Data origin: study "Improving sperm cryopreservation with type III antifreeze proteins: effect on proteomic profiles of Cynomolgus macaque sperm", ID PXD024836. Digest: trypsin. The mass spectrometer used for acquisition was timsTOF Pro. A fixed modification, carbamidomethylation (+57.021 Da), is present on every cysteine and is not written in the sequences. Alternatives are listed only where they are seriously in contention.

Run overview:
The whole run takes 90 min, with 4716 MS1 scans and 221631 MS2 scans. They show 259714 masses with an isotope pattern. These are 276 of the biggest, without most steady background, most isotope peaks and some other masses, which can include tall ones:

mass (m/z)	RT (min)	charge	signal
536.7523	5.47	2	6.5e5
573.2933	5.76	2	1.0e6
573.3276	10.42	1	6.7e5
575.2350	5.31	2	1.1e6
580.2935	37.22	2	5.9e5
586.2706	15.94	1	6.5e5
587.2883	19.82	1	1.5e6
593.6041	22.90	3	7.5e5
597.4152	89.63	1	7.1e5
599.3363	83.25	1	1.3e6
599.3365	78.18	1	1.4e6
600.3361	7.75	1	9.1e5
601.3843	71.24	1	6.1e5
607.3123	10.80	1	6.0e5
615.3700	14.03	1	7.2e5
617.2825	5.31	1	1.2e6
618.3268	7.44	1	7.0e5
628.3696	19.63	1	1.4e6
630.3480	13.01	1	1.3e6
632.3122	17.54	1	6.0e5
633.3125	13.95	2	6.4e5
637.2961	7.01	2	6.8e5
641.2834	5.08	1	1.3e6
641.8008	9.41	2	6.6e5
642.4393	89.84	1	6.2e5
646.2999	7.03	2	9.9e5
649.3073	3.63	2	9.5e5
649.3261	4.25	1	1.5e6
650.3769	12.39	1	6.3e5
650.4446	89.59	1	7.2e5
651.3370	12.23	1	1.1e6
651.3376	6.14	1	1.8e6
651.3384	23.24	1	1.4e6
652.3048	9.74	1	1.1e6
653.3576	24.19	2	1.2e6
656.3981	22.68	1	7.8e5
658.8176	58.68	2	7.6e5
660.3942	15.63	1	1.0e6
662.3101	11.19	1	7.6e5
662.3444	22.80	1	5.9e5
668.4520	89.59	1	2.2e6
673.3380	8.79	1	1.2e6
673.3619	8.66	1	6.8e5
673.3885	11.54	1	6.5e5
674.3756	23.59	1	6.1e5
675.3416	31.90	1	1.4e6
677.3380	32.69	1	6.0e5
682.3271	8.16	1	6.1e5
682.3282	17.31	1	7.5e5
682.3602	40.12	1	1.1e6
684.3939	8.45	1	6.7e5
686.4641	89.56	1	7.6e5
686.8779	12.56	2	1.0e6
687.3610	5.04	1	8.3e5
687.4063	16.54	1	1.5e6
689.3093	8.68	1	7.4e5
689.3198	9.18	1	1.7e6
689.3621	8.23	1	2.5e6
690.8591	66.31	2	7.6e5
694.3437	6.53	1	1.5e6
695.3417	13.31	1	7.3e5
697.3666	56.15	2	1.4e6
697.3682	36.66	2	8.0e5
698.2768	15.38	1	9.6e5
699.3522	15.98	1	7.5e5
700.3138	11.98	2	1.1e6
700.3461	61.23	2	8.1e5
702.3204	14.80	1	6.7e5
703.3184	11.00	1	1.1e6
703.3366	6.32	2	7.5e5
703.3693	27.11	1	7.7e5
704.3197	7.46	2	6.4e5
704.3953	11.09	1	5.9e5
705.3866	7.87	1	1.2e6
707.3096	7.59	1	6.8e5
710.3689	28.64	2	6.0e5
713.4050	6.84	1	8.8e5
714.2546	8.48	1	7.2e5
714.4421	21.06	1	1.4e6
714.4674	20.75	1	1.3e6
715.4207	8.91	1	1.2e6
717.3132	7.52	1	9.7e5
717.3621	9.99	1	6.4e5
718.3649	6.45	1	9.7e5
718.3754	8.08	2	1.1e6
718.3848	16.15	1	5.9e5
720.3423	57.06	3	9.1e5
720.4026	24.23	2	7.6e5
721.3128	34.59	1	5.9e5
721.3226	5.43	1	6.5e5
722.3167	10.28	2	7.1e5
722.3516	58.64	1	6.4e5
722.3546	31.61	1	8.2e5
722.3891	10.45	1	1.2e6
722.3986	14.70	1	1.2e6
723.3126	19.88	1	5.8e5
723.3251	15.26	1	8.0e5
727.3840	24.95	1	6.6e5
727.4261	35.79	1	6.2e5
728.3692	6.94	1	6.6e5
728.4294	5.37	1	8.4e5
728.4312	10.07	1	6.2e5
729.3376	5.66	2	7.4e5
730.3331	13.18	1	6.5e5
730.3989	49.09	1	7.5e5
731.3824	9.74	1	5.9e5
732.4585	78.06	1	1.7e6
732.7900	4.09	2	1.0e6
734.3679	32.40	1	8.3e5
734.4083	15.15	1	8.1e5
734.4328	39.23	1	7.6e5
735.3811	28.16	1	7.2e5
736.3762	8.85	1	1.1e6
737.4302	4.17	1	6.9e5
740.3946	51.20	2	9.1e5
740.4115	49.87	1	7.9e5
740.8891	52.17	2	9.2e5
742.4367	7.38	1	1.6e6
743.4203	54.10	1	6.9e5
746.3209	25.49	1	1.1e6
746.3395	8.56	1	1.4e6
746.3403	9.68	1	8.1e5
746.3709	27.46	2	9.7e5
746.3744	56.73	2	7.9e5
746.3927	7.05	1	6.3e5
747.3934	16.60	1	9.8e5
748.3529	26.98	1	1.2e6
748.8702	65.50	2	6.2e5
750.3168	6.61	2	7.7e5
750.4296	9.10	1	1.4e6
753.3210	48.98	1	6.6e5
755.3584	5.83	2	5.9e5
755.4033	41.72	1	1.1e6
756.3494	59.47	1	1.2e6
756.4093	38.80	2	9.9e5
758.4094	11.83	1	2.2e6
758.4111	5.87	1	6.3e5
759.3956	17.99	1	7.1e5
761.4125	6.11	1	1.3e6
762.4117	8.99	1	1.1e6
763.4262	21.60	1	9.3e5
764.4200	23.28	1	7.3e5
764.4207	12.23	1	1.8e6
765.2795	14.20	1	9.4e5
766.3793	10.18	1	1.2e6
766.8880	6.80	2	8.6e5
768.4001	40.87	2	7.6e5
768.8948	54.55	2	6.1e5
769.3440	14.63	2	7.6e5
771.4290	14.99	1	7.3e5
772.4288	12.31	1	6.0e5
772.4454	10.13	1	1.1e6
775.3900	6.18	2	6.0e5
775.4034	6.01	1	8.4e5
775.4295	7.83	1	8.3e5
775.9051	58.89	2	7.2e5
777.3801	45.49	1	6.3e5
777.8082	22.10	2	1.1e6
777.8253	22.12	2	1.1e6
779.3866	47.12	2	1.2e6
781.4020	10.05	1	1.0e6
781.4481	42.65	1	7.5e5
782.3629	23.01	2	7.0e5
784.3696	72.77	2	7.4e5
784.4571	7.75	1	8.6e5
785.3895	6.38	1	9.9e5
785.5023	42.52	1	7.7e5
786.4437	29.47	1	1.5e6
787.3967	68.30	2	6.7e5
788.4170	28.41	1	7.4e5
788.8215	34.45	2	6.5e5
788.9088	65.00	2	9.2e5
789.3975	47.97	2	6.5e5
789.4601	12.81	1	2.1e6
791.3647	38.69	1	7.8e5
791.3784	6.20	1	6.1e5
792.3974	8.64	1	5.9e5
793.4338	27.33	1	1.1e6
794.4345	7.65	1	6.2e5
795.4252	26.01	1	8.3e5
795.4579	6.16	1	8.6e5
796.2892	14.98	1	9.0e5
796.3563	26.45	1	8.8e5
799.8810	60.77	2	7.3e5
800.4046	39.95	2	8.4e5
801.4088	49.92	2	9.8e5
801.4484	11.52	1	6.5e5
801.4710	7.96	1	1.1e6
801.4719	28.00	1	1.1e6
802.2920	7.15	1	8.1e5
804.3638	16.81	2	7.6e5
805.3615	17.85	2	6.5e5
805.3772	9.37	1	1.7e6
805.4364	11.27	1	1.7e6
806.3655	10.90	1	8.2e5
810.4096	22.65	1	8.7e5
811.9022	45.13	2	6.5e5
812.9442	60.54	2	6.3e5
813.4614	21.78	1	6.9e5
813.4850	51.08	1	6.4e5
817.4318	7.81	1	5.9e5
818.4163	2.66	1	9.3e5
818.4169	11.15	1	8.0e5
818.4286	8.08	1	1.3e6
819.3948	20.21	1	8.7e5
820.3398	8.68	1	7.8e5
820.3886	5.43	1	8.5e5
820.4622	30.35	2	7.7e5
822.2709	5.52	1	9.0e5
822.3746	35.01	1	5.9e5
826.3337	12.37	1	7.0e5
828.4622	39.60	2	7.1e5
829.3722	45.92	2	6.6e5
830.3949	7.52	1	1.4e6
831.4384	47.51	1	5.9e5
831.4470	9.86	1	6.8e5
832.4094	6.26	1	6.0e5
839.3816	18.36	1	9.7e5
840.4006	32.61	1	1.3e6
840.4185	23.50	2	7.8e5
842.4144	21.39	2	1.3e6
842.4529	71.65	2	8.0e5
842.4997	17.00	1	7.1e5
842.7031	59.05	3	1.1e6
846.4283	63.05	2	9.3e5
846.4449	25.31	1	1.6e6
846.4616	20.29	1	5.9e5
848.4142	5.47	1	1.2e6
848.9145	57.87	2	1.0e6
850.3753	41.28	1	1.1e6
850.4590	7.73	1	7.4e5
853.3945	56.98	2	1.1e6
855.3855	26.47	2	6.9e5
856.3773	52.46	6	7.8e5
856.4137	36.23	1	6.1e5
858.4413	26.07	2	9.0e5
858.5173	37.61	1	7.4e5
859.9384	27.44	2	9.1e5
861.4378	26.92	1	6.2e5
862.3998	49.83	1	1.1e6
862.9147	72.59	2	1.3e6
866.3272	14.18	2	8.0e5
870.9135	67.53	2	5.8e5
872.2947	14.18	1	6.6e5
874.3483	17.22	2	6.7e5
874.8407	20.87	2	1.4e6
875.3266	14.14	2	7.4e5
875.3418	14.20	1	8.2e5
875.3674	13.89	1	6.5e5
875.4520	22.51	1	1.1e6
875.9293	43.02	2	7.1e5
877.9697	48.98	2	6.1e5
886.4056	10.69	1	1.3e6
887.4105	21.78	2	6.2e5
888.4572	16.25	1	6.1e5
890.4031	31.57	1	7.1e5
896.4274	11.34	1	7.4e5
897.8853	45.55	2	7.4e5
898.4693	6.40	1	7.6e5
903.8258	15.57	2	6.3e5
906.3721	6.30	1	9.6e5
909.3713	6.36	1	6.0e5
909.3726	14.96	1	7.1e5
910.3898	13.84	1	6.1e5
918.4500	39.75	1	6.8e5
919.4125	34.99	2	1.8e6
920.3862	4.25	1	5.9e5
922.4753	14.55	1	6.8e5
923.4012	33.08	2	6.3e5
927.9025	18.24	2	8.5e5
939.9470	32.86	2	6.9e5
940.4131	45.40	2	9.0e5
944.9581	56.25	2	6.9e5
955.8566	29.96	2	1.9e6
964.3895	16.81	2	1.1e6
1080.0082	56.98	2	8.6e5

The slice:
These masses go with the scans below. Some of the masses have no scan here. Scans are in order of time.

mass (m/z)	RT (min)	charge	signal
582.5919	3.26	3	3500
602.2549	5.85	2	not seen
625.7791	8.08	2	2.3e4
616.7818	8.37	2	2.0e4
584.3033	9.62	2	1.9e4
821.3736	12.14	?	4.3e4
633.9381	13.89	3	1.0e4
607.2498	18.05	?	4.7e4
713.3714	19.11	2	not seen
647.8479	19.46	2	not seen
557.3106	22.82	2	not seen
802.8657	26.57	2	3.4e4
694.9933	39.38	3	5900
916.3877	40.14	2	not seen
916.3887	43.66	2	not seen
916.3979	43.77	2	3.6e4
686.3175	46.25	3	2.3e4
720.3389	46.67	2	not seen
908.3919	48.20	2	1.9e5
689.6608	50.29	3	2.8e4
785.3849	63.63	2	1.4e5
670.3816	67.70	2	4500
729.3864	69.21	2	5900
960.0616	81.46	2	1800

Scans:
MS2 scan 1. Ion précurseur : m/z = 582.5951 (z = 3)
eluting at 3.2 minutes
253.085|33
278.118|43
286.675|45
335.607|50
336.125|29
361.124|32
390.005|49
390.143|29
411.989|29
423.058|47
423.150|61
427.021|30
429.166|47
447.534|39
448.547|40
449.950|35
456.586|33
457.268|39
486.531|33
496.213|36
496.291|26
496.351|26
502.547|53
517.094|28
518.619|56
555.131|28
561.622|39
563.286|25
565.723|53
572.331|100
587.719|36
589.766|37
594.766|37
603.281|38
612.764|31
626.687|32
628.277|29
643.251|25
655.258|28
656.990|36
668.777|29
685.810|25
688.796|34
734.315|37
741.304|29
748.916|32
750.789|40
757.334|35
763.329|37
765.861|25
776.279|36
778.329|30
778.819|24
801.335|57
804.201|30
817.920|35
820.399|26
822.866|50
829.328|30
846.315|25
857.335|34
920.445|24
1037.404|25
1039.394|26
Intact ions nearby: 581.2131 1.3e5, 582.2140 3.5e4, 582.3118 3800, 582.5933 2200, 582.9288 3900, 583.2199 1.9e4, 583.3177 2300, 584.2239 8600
Ions assigned: 286.675 -> y5++ | 457.268 -> y4-H2O | 572.331 -> y5 | 587.719 -> b10++ | 734.315 -> b13-H2O++ | 776.279 -> b7-H2O | 822.866 -> y14++ | 1037.404 -> b9
Sequence: TDTSHHDQDHPTLNK
Posterior probability: 60%

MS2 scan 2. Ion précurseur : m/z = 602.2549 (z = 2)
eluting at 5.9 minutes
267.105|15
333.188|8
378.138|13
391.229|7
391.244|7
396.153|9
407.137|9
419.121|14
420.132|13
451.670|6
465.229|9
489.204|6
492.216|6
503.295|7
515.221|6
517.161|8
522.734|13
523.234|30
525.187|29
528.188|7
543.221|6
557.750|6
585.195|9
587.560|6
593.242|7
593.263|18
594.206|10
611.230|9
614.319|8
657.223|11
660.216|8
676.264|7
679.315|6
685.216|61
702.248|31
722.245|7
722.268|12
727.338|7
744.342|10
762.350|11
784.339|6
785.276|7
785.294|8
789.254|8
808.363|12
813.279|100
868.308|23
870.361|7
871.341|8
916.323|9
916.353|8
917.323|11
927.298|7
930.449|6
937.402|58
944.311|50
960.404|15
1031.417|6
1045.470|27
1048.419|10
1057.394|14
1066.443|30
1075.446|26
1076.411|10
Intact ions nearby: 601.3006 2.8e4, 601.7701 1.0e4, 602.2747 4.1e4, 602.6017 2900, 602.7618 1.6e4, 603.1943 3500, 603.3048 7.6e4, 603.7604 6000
Ions assigned: 267.105 -> b2 | 378.138 -> b3-H2O | 391.229 -> y3 | 396.153 -> b3 | 407.137 -> b6++ | 419.121 -> int(EEC) | 420.132 -> int(CQM) | 525.187 -> b4 | 593.242 -> p-H2O++ | 657.223 -> a5 | 679.315 -> y5 | 685.216 -> b5 | 785.276 -> a6 | 808.363 -> y6 | 813.279 -> b6 | 916.323 -> a7 | 927.298 -> b7-NH3 | 937.402 -> y7 | 944.311 -> b7 | 1048.419 -> y8-H2O | 1057.394 -> b8 | 1066.443 -> y8
Sequence: HEEECQMLK
Posterior probability: 99%

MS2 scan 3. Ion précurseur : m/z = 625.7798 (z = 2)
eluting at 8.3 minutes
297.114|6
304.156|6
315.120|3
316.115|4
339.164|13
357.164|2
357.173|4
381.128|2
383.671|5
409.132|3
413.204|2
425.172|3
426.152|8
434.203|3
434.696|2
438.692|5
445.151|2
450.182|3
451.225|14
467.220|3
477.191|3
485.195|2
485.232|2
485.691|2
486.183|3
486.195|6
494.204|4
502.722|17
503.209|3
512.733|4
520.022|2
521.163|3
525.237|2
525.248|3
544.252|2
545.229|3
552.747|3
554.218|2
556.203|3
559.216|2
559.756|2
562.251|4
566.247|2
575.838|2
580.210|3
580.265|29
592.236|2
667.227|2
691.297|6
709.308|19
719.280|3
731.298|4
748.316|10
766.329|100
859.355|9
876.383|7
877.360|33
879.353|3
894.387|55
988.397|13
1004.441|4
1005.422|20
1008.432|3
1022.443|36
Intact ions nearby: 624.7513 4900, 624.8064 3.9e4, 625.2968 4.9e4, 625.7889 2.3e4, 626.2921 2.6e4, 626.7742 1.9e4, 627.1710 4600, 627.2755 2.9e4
Ions assigned: 304.156 -> y2 | 339.164 -> b3-H2O | 357.173 -> b3 | 383.671 -> y6++ | 434.203 -> y3-NH3 | 438.692 -> y7-H2O++ | 451.225 -> y3 | 467.220 -> b4-H2O | 485.232 -> b4 | 502.722 -> y8-H2O++ | 503.209 -> y8-NH3++ | 552.747 -> y9-NH3++ | 562.251 -> y4-H2O | 580.265 -> y4 | 691.297 -> y5-H2O | 709.308 -> y5 | 748.316 -> y6-H2O | 766.329 -> y6 | 876.383 -> y7-H2O | 877.360 -> y7-NH3 | 894.387 -> y7 | 1004.441 -> y8-H2O | 1005.422 -> y8-NH3 | 1022.443 -> y8
Sequence: EVQQGEEFER
Posterior probability: 99%

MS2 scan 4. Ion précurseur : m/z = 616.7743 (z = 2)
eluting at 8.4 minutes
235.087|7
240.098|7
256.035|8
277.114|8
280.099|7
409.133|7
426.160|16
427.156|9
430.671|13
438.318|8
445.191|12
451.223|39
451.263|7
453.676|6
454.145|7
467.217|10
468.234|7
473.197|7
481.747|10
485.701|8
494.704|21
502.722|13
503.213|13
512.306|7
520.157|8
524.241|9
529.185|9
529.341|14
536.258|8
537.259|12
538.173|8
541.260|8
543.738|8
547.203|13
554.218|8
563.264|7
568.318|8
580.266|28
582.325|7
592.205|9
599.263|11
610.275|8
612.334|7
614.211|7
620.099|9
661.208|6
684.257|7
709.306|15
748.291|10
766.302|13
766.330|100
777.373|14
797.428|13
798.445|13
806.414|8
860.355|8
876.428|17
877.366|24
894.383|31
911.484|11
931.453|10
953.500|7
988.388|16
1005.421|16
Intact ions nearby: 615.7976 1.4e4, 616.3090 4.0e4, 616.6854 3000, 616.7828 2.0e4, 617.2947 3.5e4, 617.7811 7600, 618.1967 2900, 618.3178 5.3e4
Relative to scan 3, the neutral mass is about 18.01 Da lighter. The peaks in common include scan 3's y3, y4, y5, y6 and y7. Shifted by that mass: scan 3's b4 to 467.217.
Ions assigned: 451.223 -> y3 | 467.217 -> b4 | 502.722 -> y8-H2O++ | 503.213 -> y8-NH3++ | 524.241 -> b5 | 580.266 -> y4 | 709.306 -> y5 | 766.330 -> y6 | 877.366 -> y7-NH3 | 894.383 -> y7 | 1005.421 -> y8-NH3
Sequence: (-18.01)-EVQQGEEFER
Posterior probability: 75%

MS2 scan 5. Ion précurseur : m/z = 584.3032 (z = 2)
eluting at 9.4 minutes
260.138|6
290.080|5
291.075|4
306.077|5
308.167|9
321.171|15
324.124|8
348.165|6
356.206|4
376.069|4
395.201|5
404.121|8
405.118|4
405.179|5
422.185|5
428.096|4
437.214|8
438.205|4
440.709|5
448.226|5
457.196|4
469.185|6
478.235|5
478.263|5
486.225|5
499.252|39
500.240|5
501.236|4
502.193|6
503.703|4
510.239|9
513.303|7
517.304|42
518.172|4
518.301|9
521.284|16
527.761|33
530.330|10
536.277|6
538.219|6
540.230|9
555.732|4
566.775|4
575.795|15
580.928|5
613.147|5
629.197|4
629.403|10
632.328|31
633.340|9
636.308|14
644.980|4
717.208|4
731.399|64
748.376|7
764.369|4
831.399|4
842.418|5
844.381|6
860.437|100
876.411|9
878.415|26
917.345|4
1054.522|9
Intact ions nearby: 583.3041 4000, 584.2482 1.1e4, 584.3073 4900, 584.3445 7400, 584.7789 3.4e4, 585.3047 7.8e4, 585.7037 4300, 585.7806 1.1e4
Ions assigned: 308.167 -> b3 | 437.214 -> b4 | 499.252 -> y9++ | 517.304 -> y5 | 527.761 -> y10++ | 536.277 -> b5 | 575.795 -> p-NH3++ | 632.328 -> y6 | 731.399 -> y7 | 860.437 -> y8 | 876.411 -> b9-H2O | 1054.522 -> y10
Sequence: IGHEVDGSVVR
Posterior probability: 99%

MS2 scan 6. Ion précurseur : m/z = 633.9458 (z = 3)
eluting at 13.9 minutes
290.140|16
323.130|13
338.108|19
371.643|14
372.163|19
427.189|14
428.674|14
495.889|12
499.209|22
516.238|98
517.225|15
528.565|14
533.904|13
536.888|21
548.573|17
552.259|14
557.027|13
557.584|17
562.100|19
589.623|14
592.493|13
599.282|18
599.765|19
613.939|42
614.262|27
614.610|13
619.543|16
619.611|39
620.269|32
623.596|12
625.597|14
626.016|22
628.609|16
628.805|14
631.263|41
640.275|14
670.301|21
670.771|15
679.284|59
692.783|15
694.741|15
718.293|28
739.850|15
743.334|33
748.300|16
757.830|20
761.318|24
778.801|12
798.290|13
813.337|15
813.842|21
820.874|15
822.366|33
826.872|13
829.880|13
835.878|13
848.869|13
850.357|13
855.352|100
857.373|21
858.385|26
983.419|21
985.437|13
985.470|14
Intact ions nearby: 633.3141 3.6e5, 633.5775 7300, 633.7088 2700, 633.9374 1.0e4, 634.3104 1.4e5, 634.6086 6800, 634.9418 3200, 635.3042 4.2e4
Ions assigned: 290.140 -> y2 | 372.163 -> b3 | 499.209 -> y4-NH3 | 516.238 -> y4 | 599.282 -> y10++ | 631.263 -> y5 | 670.771 -> y11-NH3++ | 679.284 -> y11++ | 718.293 -> y6 | 813.337 -> y13-NH3++ | 813.842 -> y13-NH3++ isotope | 848.869 -> y14-NH3++ | 855.352 -> y7 | 857.373 -> y14++ | 983.419 -> y8
Sequence: WANK(+43.01)CTLQHSDPEDR
Posterior probability: 45%
Also possible: (+43.01)-WANKCTLQHSDPEDR (40%)
The site of the modification is ambiguous.

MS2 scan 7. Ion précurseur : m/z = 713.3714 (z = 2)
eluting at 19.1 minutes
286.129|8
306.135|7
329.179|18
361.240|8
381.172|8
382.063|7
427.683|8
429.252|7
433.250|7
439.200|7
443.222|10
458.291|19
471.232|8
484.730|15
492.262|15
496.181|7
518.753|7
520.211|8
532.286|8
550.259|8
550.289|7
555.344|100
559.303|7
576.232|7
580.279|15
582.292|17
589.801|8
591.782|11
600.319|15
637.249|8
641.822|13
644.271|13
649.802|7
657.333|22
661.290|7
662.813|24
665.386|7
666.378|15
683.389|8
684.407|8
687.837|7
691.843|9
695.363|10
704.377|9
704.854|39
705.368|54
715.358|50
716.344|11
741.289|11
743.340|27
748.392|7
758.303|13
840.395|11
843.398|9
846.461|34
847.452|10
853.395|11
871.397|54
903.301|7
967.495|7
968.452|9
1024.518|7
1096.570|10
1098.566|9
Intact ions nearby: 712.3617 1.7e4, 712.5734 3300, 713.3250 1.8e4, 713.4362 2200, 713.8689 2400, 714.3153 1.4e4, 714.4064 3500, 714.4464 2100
Ions assigned: 329.179 -> b3 | 361.240 -> y3 | 427.683 -> b7-NH3++ | 443.222 -> b4 | 458.291 -> y4 | 484.730 -> b8++ | 492.262 -> y8++ | 555.344 -> y5 | 580.279 -> b5 | 589.801 -> b10++ | 665.386 -> y6-H2O | 666.378 -> y6-NH3 | 704.854 -> p-NH3++ | 743.340 -> b6 | 843.398 -> a7 | 846.461 -> y7 | 853.395 -> b7-H2O | 871.397 -> b7 | 968.452 -> b8
Sequence: LNTNHYQPPLTK
Posterior probability: 99%

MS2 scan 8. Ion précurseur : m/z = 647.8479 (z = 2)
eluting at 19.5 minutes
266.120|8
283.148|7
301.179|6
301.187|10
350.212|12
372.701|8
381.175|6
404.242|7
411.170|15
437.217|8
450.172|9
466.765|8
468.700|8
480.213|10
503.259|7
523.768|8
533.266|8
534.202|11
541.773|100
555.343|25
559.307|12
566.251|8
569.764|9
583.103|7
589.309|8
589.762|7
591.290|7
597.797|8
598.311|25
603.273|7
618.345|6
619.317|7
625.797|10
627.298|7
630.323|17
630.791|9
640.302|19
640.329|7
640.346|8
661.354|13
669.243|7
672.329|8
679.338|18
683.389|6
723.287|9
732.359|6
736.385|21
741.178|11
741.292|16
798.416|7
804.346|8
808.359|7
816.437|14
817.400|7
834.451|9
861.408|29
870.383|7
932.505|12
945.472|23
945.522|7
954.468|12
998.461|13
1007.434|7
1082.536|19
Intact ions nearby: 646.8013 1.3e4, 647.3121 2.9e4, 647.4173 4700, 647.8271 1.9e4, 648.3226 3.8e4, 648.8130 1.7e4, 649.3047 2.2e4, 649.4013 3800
Ions assigned: 736.385 -> b7
Sequence: ADLLPPEERVR
Posterior probability: 35%

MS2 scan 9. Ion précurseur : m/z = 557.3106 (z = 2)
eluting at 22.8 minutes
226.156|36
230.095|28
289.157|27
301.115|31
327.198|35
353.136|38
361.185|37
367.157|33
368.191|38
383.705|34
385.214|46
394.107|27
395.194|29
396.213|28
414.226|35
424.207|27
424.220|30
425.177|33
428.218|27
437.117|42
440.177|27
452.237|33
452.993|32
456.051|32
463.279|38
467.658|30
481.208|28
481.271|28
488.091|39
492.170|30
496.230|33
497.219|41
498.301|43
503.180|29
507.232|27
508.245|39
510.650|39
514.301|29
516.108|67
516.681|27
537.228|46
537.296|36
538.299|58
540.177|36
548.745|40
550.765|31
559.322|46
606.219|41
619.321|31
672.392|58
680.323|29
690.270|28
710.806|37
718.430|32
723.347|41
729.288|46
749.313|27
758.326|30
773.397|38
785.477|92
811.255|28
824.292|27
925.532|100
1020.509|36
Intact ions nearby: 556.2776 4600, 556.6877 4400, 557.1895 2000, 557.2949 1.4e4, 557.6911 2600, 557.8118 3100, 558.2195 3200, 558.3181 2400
Ions assigned: 424.220 -> b5-H2O | 463.279 -> y9++ | 537.296 -> b6-H2O | 559.322 -> y5 | 672.392 -> y6 | 785.477 -> y7 | 925.532 -> y9
Sequence: STGT(-18.01)LLNNAIK
Posterior probability: 35%

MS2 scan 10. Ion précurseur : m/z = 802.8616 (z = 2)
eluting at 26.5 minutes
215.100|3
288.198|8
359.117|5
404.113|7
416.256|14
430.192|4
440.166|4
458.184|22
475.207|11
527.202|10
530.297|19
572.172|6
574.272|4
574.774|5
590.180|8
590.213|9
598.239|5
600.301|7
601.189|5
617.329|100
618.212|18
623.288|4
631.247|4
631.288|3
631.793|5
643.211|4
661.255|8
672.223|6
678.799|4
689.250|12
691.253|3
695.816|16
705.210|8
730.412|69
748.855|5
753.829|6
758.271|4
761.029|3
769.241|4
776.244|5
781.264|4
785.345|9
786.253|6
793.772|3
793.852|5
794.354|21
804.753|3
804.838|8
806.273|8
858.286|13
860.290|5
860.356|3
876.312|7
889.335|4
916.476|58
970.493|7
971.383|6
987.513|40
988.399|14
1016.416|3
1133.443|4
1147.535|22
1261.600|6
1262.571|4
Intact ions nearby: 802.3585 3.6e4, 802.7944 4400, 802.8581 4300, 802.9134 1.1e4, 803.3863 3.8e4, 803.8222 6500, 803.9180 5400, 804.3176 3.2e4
Ions assigned: 215.100 -> b2 | 288.198 -> y2 | 359.117 -> int(DEN) | 416.256 -> y3 | 440.166 -> b4-H2O | 458.184 -> b4 | 530.297 -> y4 | 574.272 -> y10++ | 574.774 -> y10++ isotope | 590.213 -> a5 | 600.301 -> y5-NH3 | 601.189 -> b5-NH3 | 617.329 -> y5 | 618.212 -> b5 | 631.288 -> y11++ | 631.793 -> y11++ isotope | 661.255 -> a6 | 672.223 -> b6-NH3 | 689.250 -> b6 | 695.816 -> y12++ | 730.412 -> y6 | 786.253 -> b7-H2O | 793.852 -> p-H2O++ | 794.354 -> p-NH3++ | 858.286 -> b8-NH3 | 916.476 -> y8 | 970.493 -> y9-NH3 | 987.513 -> y9 | 988.399 -> b9 | 1147.535 -> y10 | 1261.600 -> y11
Sequence: VDENCADALSNQLR
Posterior probability: 99%

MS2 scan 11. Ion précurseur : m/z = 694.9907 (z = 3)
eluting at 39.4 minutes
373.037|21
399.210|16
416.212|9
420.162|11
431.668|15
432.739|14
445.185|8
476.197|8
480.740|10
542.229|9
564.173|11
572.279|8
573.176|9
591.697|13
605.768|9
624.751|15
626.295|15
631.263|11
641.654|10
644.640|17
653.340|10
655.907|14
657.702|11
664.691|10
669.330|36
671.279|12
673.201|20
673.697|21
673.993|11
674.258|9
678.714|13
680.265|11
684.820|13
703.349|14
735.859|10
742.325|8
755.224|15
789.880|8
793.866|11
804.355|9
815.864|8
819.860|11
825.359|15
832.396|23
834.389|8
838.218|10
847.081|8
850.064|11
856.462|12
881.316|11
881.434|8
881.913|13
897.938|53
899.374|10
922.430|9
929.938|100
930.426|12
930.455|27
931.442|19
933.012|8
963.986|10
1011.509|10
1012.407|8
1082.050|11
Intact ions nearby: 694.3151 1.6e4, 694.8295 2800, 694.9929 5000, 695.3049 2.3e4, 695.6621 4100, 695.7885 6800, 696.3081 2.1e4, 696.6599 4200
Ions assigned: 480.740 -> y7++ | 626.295 -> b11++ | 669.330 -> y5 | 671.279 -> int(PLDESE) | 815.864 -> y13-H2O++ | 832.396 -> y6 | 881.434 -> b15++ | 897.938 -> y15-CH4SO++ | 929.938 -> y15++
Sequence: SHPLDESEIDKYLYAM(+15.99)R
Posterior probability: 90%

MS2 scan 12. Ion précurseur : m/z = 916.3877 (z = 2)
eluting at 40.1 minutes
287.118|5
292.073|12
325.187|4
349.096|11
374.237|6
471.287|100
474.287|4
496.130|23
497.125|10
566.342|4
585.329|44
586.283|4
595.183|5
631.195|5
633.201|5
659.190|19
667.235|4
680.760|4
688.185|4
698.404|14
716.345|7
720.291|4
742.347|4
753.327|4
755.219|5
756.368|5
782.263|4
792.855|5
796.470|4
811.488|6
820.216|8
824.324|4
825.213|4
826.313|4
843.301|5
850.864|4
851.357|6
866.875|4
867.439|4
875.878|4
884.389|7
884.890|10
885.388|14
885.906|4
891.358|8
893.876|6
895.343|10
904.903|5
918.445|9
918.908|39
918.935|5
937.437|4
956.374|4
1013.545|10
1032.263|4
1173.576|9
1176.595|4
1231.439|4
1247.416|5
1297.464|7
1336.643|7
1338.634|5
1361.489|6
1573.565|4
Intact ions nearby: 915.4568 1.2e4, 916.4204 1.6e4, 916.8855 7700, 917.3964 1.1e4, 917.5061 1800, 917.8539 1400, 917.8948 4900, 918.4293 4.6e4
Ions assigned: 292.073 -> b2 | 349.096 -> b3 | 374.237 -> y3 | 471.287 -> y4 | 496.130 -> b4 | 585.329 -> y5 | 631.195 -> a5 | 659.190 -> b5 | 698.404 -> y6 | 742.347 -> y12++ | 755.219 -> b6-CH4SO | 811.488 -> y7 | 850.864 -> y14++ | 884.389 -> p-CH4SO++ | 884.890 -> p-CH4SO++ isotope | 885.388 -> p-CH4SO++ 2nd isotope | 1013.545 -> y9 | 1173.576 -> y10 | 1336.643 -> y11 | 1361.489 -> b11
Sequence: MCGM(+15.99)YCSDLLNPNLK
Posterior probability: 99%

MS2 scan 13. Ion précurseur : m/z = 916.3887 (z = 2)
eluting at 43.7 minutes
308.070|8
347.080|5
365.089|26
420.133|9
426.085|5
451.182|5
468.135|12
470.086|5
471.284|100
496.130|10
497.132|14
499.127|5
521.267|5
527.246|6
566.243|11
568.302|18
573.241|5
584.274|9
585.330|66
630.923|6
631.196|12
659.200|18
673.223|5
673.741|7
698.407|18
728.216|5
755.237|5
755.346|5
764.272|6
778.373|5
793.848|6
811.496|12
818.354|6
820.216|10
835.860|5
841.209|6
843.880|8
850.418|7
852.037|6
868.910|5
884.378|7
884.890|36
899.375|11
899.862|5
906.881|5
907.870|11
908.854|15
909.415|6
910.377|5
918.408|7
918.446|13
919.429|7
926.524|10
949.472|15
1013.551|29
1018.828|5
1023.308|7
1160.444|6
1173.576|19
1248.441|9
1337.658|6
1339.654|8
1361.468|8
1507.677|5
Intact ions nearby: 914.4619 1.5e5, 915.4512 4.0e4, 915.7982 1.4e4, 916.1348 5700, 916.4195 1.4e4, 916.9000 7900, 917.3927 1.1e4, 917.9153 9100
The same precursor as scan 12, but 4 min later. A modification may sit on another residue here, which would move the fragments between the two sites. Recurring here: that scan's b5, b11, y4, y5, y6, y7, y9 and y10.
Ions assigned: 308.070 -> b2 | 347.080 -> b3-H2O | 365.089 -> b3 | 468.135 -> a4 | 471.284 -> y4 | 496.130 -> b4 | 568.302 -> y5-NH3 | 585.330 -> y5 | 631.196 -> a5 | 659.200 -> b5 | 698.407 -> y6 | 811.496 -> y7 | 907.870 -> p-NH3++ | 926.524 -> y8 | 1013.551 -> y9 | 1173.576 -> y10 | 1361.468 -> b11 | 1507.677 -> y13-NH3
Sequence: M(+15.99)CGMYCSDLLNPNLK
Posterior probability: 99%

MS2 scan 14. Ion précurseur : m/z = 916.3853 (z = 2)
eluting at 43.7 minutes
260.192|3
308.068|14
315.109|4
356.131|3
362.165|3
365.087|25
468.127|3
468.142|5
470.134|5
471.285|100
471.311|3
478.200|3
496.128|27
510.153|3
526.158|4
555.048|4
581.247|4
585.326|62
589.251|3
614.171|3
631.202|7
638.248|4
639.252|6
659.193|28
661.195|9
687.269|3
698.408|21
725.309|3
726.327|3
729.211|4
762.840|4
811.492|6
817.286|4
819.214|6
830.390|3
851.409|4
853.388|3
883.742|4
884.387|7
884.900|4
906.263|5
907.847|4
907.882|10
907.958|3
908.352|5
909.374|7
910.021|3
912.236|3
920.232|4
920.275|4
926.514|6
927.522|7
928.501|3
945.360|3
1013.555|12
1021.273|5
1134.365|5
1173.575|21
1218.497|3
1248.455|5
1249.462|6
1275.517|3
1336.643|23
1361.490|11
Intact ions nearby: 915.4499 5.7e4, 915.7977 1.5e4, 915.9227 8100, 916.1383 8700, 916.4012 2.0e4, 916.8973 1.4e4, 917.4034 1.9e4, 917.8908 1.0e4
Same precursor as scan 12, but 4 min later. A modification may sit on another residue here, which would move the fragments between the two sites. The peaks in common include that scan's b11, y4, y5, y6, y7, y9, y10 and y11.
Ions assigned: 260.192 -> y2 | 308.068 -> b2 | 365.087 -> b3 | 471.285 -> y4 | 496.128 -> b4 | 585.326 -> y5 | 659.193 -> b5 | 698.408 -> y6 | 762.840 -> y13++ | 811.492 -> y7 | 819.214 -> b6 | 884.387 -> p-CH4SO++ | 906.263 -> b7 | 907.882 -> p-NH3++ | 926.514 -> y8 | 927.522 -> y8 isotope | 1013.555 -> y9 | 1021.273 -> b8 | 1134.365 -> b9 | 1173.575 -> y10 | 1336.643 -> y11 | 1361.490 -> b11
Sequence: M(+15.99)CGMYCSDLLNPNLK
Posterior probability: 98%

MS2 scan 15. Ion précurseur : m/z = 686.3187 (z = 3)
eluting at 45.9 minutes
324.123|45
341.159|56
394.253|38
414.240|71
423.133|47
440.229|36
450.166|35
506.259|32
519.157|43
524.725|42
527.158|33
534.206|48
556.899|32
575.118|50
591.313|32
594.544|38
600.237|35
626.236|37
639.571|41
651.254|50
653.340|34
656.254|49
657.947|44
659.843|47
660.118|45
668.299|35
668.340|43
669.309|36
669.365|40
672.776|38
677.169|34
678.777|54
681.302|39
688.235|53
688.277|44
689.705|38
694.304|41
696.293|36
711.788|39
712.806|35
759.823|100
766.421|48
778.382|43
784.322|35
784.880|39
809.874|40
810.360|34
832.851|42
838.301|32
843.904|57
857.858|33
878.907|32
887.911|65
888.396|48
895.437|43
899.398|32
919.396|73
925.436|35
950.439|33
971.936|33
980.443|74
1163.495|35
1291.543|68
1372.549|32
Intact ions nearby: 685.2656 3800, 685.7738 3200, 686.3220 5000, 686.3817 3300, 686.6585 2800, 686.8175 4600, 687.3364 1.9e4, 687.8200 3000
Ions assigned: 341.159 -> b3 | 440.229 -> b4 | 524.725 -> y8++ | 527.158 -> int(NHCD) | 668.299 -> y5 | 759.823 -> y12++ | 766.421 -> b7 | 832.851 -> b14++ | 878.907 -> y15-NH3++ | 919.396 -> y7 | 971.936 -> y16-NH3++ | 980.443 -> y16++ | 1291.543 -> y10
Sequence: PWGVVQVENENHCDFVK
Posterior probability: 99%

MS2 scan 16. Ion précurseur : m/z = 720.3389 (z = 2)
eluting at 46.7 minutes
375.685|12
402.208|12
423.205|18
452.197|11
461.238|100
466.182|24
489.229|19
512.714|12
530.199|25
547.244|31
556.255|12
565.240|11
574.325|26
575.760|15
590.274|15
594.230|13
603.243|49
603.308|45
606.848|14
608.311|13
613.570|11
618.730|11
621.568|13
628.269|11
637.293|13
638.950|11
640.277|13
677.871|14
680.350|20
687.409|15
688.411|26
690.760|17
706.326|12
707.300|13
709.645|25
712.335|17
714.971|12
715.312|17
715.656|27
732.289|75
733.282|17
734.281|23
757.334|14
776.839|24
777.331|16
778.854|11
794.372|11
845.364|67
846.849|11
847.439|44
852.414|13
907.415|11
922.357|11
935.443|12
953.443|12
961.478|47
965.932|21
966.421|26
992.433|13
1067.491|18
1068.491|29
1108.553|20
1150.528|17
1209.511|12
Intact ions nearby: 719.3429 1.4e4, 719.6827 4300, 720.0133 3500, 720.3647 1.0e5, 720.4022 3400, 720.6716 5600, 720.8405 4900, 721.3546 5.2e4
Ions assigned: 461.238 -> y5 | 574.325 -> y6 | 687.409 -> y7 | 847.439 -> y8 | 961.478 -> y9 | 1108.553 -> y10
Sequence: EMAFNCLIGTAGR
Posterior probability: 95%

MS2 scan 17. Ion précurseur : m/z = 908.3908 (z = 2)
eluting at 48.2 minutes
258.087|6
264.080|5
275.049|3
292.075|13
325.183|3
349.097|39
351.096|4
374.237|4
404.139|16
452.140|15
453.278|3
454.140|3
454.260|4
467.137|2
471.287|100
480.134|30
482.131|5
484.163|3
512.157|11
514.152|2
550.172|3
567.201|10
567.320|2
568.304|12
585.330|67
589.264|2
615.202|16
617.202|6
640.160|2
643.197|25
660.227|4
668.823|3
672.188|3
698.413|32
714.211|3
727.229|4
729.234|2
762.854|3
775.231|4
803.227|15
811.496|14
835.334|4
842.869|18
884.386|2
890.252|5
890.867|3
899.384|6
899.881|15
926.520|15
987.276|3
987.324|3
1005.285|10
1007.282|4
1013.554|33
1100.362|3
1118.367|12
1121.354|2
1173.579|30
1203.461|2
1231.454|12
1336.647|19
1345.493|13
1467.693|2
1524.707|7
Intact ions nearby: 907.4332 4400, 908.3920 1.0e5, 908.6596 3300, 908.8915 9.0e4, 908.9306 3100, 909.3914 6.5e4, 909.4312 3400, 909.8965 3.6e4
Against scan 14, this peptide measures about 15.99 Da lighter. Recurring here: that scan's y5, y6, y7, y8, y9, y10, y11 and y13++. Moved by the same mass: that scan's b2 to 292.075, b3 to 349.097, b4 to 480.134, b5 to 643.197, b6 to 803.227.
Ions assigned: 264.080 -> a2 | 292.075 -> b2 | 325.183 -> int(LNP) | 349.097 -> b3 | 374.237 -> y3 | 452.140 -> a4 | 453.278 -> y4-H2O | 454.260 -> y4-NH3 | 471.287 -> y4 | 480.134 -> b4 | 512.157 -> int(CGMY) | 568.304 -> y5-NH3 | 585.330 -> y5 | 615.202 -> a5 | 643.197 -> b5 | 668.823 -> y11++ | 698.413 -> y6 | 762.854 -> y13++ | 775.231 -> a6 | 803.227 -> b6 | 811.496 -> y7 | 842.869 -> y14++ | 890.252 -> b7 | 899.384 -> p-H2O++ | 899.881 -> p-NH3++ | 926.520 -> y8 | 987.276 -> b8-H2O | 1005.285 -> b8 | 1013.554 -> y9 | 1100.362 -> b9-H2O | 1118.367 -> b9 | 1173.579 -> y10 | 1203.461 -> a10 | 1231.454 -> b10 | 1336.647 -> y11 | 1345.493 -> b11 | 1467.693 -> y12 | 1524.707 -> y13
Sequence: MCGMYCSDLLNPNLK
Posterior probability: 99%

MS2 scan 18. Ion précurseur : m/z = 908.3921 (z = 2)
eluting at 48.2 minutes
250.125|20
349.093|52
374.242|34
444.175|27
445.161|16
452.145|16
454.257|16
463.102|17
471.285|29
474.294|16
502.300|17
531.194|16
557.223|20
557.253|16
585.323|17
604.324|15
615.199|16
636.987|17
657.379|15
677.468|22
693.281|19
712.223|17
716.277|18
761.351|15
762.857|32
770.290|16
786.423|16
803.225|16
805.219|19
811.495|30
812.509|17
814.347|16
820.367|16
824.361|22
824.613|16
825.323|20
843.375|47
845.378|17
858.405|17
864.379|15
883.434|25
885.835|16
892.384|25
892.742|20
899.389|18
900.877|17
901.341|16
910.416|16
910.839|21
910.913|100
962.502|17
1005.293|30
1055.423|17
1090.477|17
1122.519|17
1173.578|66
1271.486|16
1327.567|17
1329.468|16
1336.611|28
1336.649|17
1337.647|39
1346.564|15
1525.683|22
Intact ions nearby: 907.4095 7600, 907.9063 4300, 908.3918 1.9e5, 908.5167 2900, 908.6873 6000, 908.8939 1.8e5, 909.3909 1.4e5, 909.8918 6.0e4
Same precursor as scan 17 and at about the same time. Recurring here: scan 17's b8, y3, y4, y5, y7, y10, y11 and y13++.
Ions assigned: 349.093 -> b3 | 374.242 -> y3 | 454.257 -> y4-NH3 | 471.285 -> y4 | 585.323 -> y5 | 762.857 -> y13++ | 803.225 -> b6 | 811.495 -> y7 | 899.389 -> p-H2O++ | 1005.293 -> b8 | 1173.578 -> y10 | 1336.649 -> y11
Sequence: MCGMYCSDLLNPNLK
Posterior probability: 99%

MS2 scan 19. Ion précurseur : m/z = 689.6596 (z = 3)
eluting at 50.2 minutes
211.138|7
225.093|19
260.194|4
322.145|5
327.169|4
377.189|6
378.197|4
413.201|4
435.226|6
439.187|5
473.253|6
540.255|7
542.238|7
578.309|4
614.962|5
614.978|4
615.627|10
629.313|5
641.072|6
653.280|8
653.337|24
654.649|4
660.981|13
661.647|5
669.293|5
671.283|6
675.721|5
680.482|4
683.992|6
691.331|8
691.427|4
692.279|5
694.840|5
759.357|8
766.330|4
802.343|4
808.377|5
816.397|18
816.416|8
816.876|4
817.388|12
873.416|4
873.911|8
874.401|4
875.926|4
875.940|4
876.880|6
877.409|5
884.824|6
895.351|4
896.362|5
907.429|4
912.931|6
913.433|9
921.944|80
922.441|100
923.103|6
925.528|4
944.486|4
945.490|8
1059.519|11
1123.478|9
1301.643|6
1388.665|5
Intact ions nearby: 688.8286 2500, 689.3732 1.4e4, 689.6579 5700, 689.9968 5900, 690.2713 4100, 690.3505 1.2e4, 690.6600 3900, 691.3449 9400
Compared with scan 11, this peptide measures about 15.99 Da lighter. Shifted by that mass, divided by the ion's charge: scan 11's y5 to 653.337, y6 to 816.397, y15++ to 921.944.
Ions assigned: 225.093 -> b2 | 322.145 -> b3 | 327.169 -> y5++ | 377.189 -> y3 | 439.187 -> b8-H2O++ | 540.255 -> y4 | 542.238 -> int(PLDES) | 614.962 -> y15+++ | 653.337 -> y5 | 671.283 -> int(PLDESE) | 694.840 -> y11++ | 759.357 -> y12++ | 766.330 -> b7 | 816.397 -> y6 | 816.876 -> y13++ | 873.416 -> y14++ | 873.911 -> y14++ isotope | 912.931 -> y15-H2O++ | 913.433 -> y15-NH3++ | 921.944 -> y15++ | 922.441 -> y15++ isotope | 944.486 -> y7 | 1059.519 -> y8 | 1123.478 -> b10 | 1301.643 -> y10 | 1388.665 -> y11
Sequence: SHPLDESEIDKYLYAMR
Posterior probability: 99%

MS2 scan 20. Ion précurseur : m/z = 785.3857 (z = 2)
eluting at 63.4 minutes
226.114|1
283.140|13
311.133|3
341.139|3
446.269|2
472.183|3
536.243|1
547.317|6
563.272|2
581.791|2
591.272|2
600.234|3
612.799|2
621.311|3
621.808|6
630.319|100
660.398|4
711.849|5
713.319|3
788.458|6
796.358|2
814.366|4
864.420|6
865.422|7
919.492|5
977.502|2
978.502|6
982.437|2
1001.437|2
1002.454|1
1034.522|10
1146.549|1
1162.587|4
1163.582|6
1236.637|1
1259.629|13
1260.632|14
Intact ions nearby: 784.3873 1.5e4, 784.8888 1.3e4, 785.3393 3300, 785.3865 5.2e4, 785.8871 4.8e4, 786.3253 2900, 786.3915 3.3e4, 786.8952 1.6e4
Ions assigned: 226.114 -> int(PQ) | 283.140 -> a2 | 311.133 -> b2 | 341.139 -> int(PQD) | 446.269 -> y3 | 472.183 -> int(PQDM) | 536.243 -> b4 | 547.317 -> y4 | 581.791 -> y9++ | 600.234 -> int(PQDMQ) | 621.311 -> y10-H2O++ | 621.808 -> y10-NH3++ | 630.319 -> y10++ | 660.398 -> y5 | 711.849 -> y11++ | 713.319 -> int(PQDMQL) | 788.458 -> y6 | 919.492 -> y7 | 1034.522 -> y8 | 1162.587 -> y9 | 1163.582 -> y9 isotope | 1259.629 -> y10 | 1260.632 -> y10 isotope
Sequence: FYPQDMQLTWLK
Posterior probability: 99%

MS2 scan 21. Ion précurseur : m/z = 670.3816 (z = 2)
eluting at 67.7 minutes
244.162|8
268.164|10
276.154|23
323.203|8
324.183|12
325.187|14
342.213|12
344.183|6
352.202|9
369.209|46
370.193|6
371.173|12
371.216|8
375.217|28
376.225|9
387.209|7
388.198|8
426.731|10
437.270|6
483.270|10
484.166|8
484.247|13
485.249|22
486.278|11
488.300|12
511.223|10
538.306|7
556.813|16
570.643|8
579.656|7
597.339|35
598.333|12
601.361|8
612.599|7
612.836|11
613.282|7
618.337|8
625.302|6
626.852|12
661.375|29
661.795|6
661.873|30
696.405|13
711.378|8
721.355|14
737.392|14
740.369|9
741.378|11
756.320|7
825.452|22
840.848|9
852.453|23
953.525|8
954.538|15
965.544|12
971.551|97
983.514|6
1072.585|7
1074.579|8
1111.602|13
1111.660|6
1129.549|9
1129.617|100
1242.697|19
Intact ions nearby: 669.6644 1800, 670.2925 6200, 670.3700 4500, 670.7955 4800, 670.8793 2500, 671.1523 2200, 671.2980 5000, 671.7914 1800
Ions assigned: 268.164 -> b3 | 276.154 -> y2 | 369.209 -> b4 | 371.173 -> int(PLC) | 375.217 -> y3 | 486.278 -> y8++ | 488.300 -> y4 | 597.339 -> int(PLCII) | 661.375 -> p-H2O++ | 661.873 -> p-NH3++ | 696.405 -> int(PLCIIV) | 721.355 -> b7-H2O | 852.453 -> b8 | 953.525 -> y8-H2O | 954.538 -> y8-NH3 | 965.544 -> b9 | 971.551 -> y8 | 1072.585 -> y9 | 1111.602 -> y10-H2O | 1129.617 -> y10 | 1242.697 -> y11
Sequence: PLGTPLCIIVEK
Posterior probability: 99%

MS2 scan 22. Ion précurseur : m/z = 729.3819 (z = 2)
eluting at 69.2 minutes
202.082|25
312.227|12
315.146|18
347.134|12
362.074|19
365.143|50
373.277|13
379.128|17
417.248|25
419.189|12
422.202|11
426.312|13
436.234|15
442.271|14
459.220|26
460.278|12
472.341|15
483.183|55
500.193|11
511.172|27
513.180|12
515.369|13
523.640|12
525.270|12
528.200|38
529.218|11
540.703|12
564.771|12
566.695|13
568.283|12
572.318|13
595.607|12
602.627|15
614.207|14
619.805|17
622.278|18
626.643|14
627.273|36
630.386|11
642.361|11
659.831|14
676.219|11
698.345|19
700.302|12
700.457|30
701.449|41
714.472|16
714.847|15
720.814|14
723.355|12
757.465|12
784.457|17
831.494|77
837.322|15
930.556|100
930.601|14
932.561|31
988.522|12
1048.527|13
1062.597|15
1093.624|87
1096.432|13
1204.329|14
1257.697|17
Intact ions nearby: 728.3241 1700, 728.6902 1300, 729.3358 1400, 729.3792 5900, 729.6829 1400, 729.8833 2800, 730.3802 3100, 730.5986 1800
Ions assigned: 202.082 -> b2 | 347.134 -> b3-H2O | 365.143 -> b3 | 373.277 -> y3 | 472.341 -> y4 | 511.172 -> b4-NH3 | 528.200 -> b4 | 627.273 -> b5 | 700.457 -> y6 | 831.494 -> y7 | 930.556 -> y8 | 1093.624 -> y9
Sequence: SNYYVMDLVLIK
Posterior probability: 99%

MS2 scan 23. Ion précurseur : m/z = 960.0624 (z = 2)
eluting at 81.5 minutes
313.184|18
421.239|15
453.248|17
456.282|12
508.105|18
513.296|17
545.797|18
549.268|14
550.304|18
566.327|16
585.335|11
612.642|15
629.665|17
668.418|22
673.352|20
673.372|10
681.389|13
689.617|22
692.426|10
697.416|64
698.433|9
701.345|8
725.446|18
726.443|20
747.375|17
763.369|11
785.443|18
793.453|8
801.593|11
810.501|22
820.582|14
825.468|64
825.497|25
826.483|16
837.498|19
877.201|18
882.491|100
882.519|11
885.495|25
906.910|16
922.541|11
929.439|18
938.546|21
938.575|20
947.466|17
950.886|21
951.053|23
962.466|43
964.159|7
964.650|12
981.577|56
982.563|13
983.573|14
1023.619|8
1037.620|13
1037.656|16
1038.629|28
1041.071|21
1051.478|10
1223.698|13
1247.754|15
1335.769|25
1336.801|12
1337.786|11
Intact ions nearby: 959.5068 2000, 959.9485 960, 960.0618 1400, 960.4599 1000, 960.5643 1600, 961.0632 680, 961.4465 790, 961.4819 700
Ions assigned: 313.184 -> b3 | 453.248 -> b5-H2O | 566.327 -> b6-H2O | 697.416 -> b7 | 785.443 -> y7 | 825.468 -> b8 | 882.491 -> y8 | 938.575 -> b9 | 951.053 -> p-H2O++ | 981.577 -> y9 | 1037.620 -> b10 | 1247.754 -> b12 | 1335.769 -> y12
Sequence: QLAGTLLQLVPIPAESLR
Posterior probability: 85%
Also possible: LQAGTLLQLVPIPAESLR (5%)
The order of two neighbouring residues is in doubt.

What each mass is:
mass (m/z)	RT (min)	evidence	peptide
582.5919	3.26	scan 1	TDTSHHDQDHPTLNK (uncertain)
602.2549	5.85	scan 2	HEEECQMLK
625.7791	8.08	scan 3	EVQQGEEFER
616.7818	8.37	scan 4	(-18.01)-EVQQGEEFER (uncertain)
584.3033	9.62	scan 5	IGHEVDGSVVR
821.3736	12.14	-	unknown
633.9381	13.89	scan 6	WANK(+43.01)CTLQHSDPEDR (site uncertain)
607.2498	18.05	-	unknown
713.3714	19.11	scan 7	LNTNHYQPPLTK
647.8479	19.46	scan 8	ADLLPPEERVR (only a guess)
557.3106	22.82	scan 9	STGT(-18.01)LLNNAIK (only a guess)
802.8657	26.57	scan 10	VDENCADALSNQLR
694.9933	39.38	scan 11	SHPLDESEIDKYLYAM(+15.99)R
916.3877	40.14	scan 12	MCGM(+15.99)YCSDLLNPNLK
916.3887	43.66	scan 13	M(+15.99)CGMYCSDLLNPNLK
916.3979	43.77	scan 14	M(+15.99)CGMYCSDLLNPNLK
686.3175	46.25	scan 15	PWGVVQVENENHCDFVK
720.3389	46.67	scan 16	EMAFNCLIGTAGR
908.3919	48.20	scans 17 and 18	MCGMYCSDLLNPNLK
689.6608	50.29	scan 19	SHPLDESEIDKYLYAMR
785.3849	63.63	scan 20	FYPQDMQLTWLK
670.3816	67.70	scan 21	PLGTPLCIIVEK
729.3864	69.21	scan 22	SNYYVMDLVLIK
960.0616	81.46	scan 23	QLAGTLLQLVPIPAESLR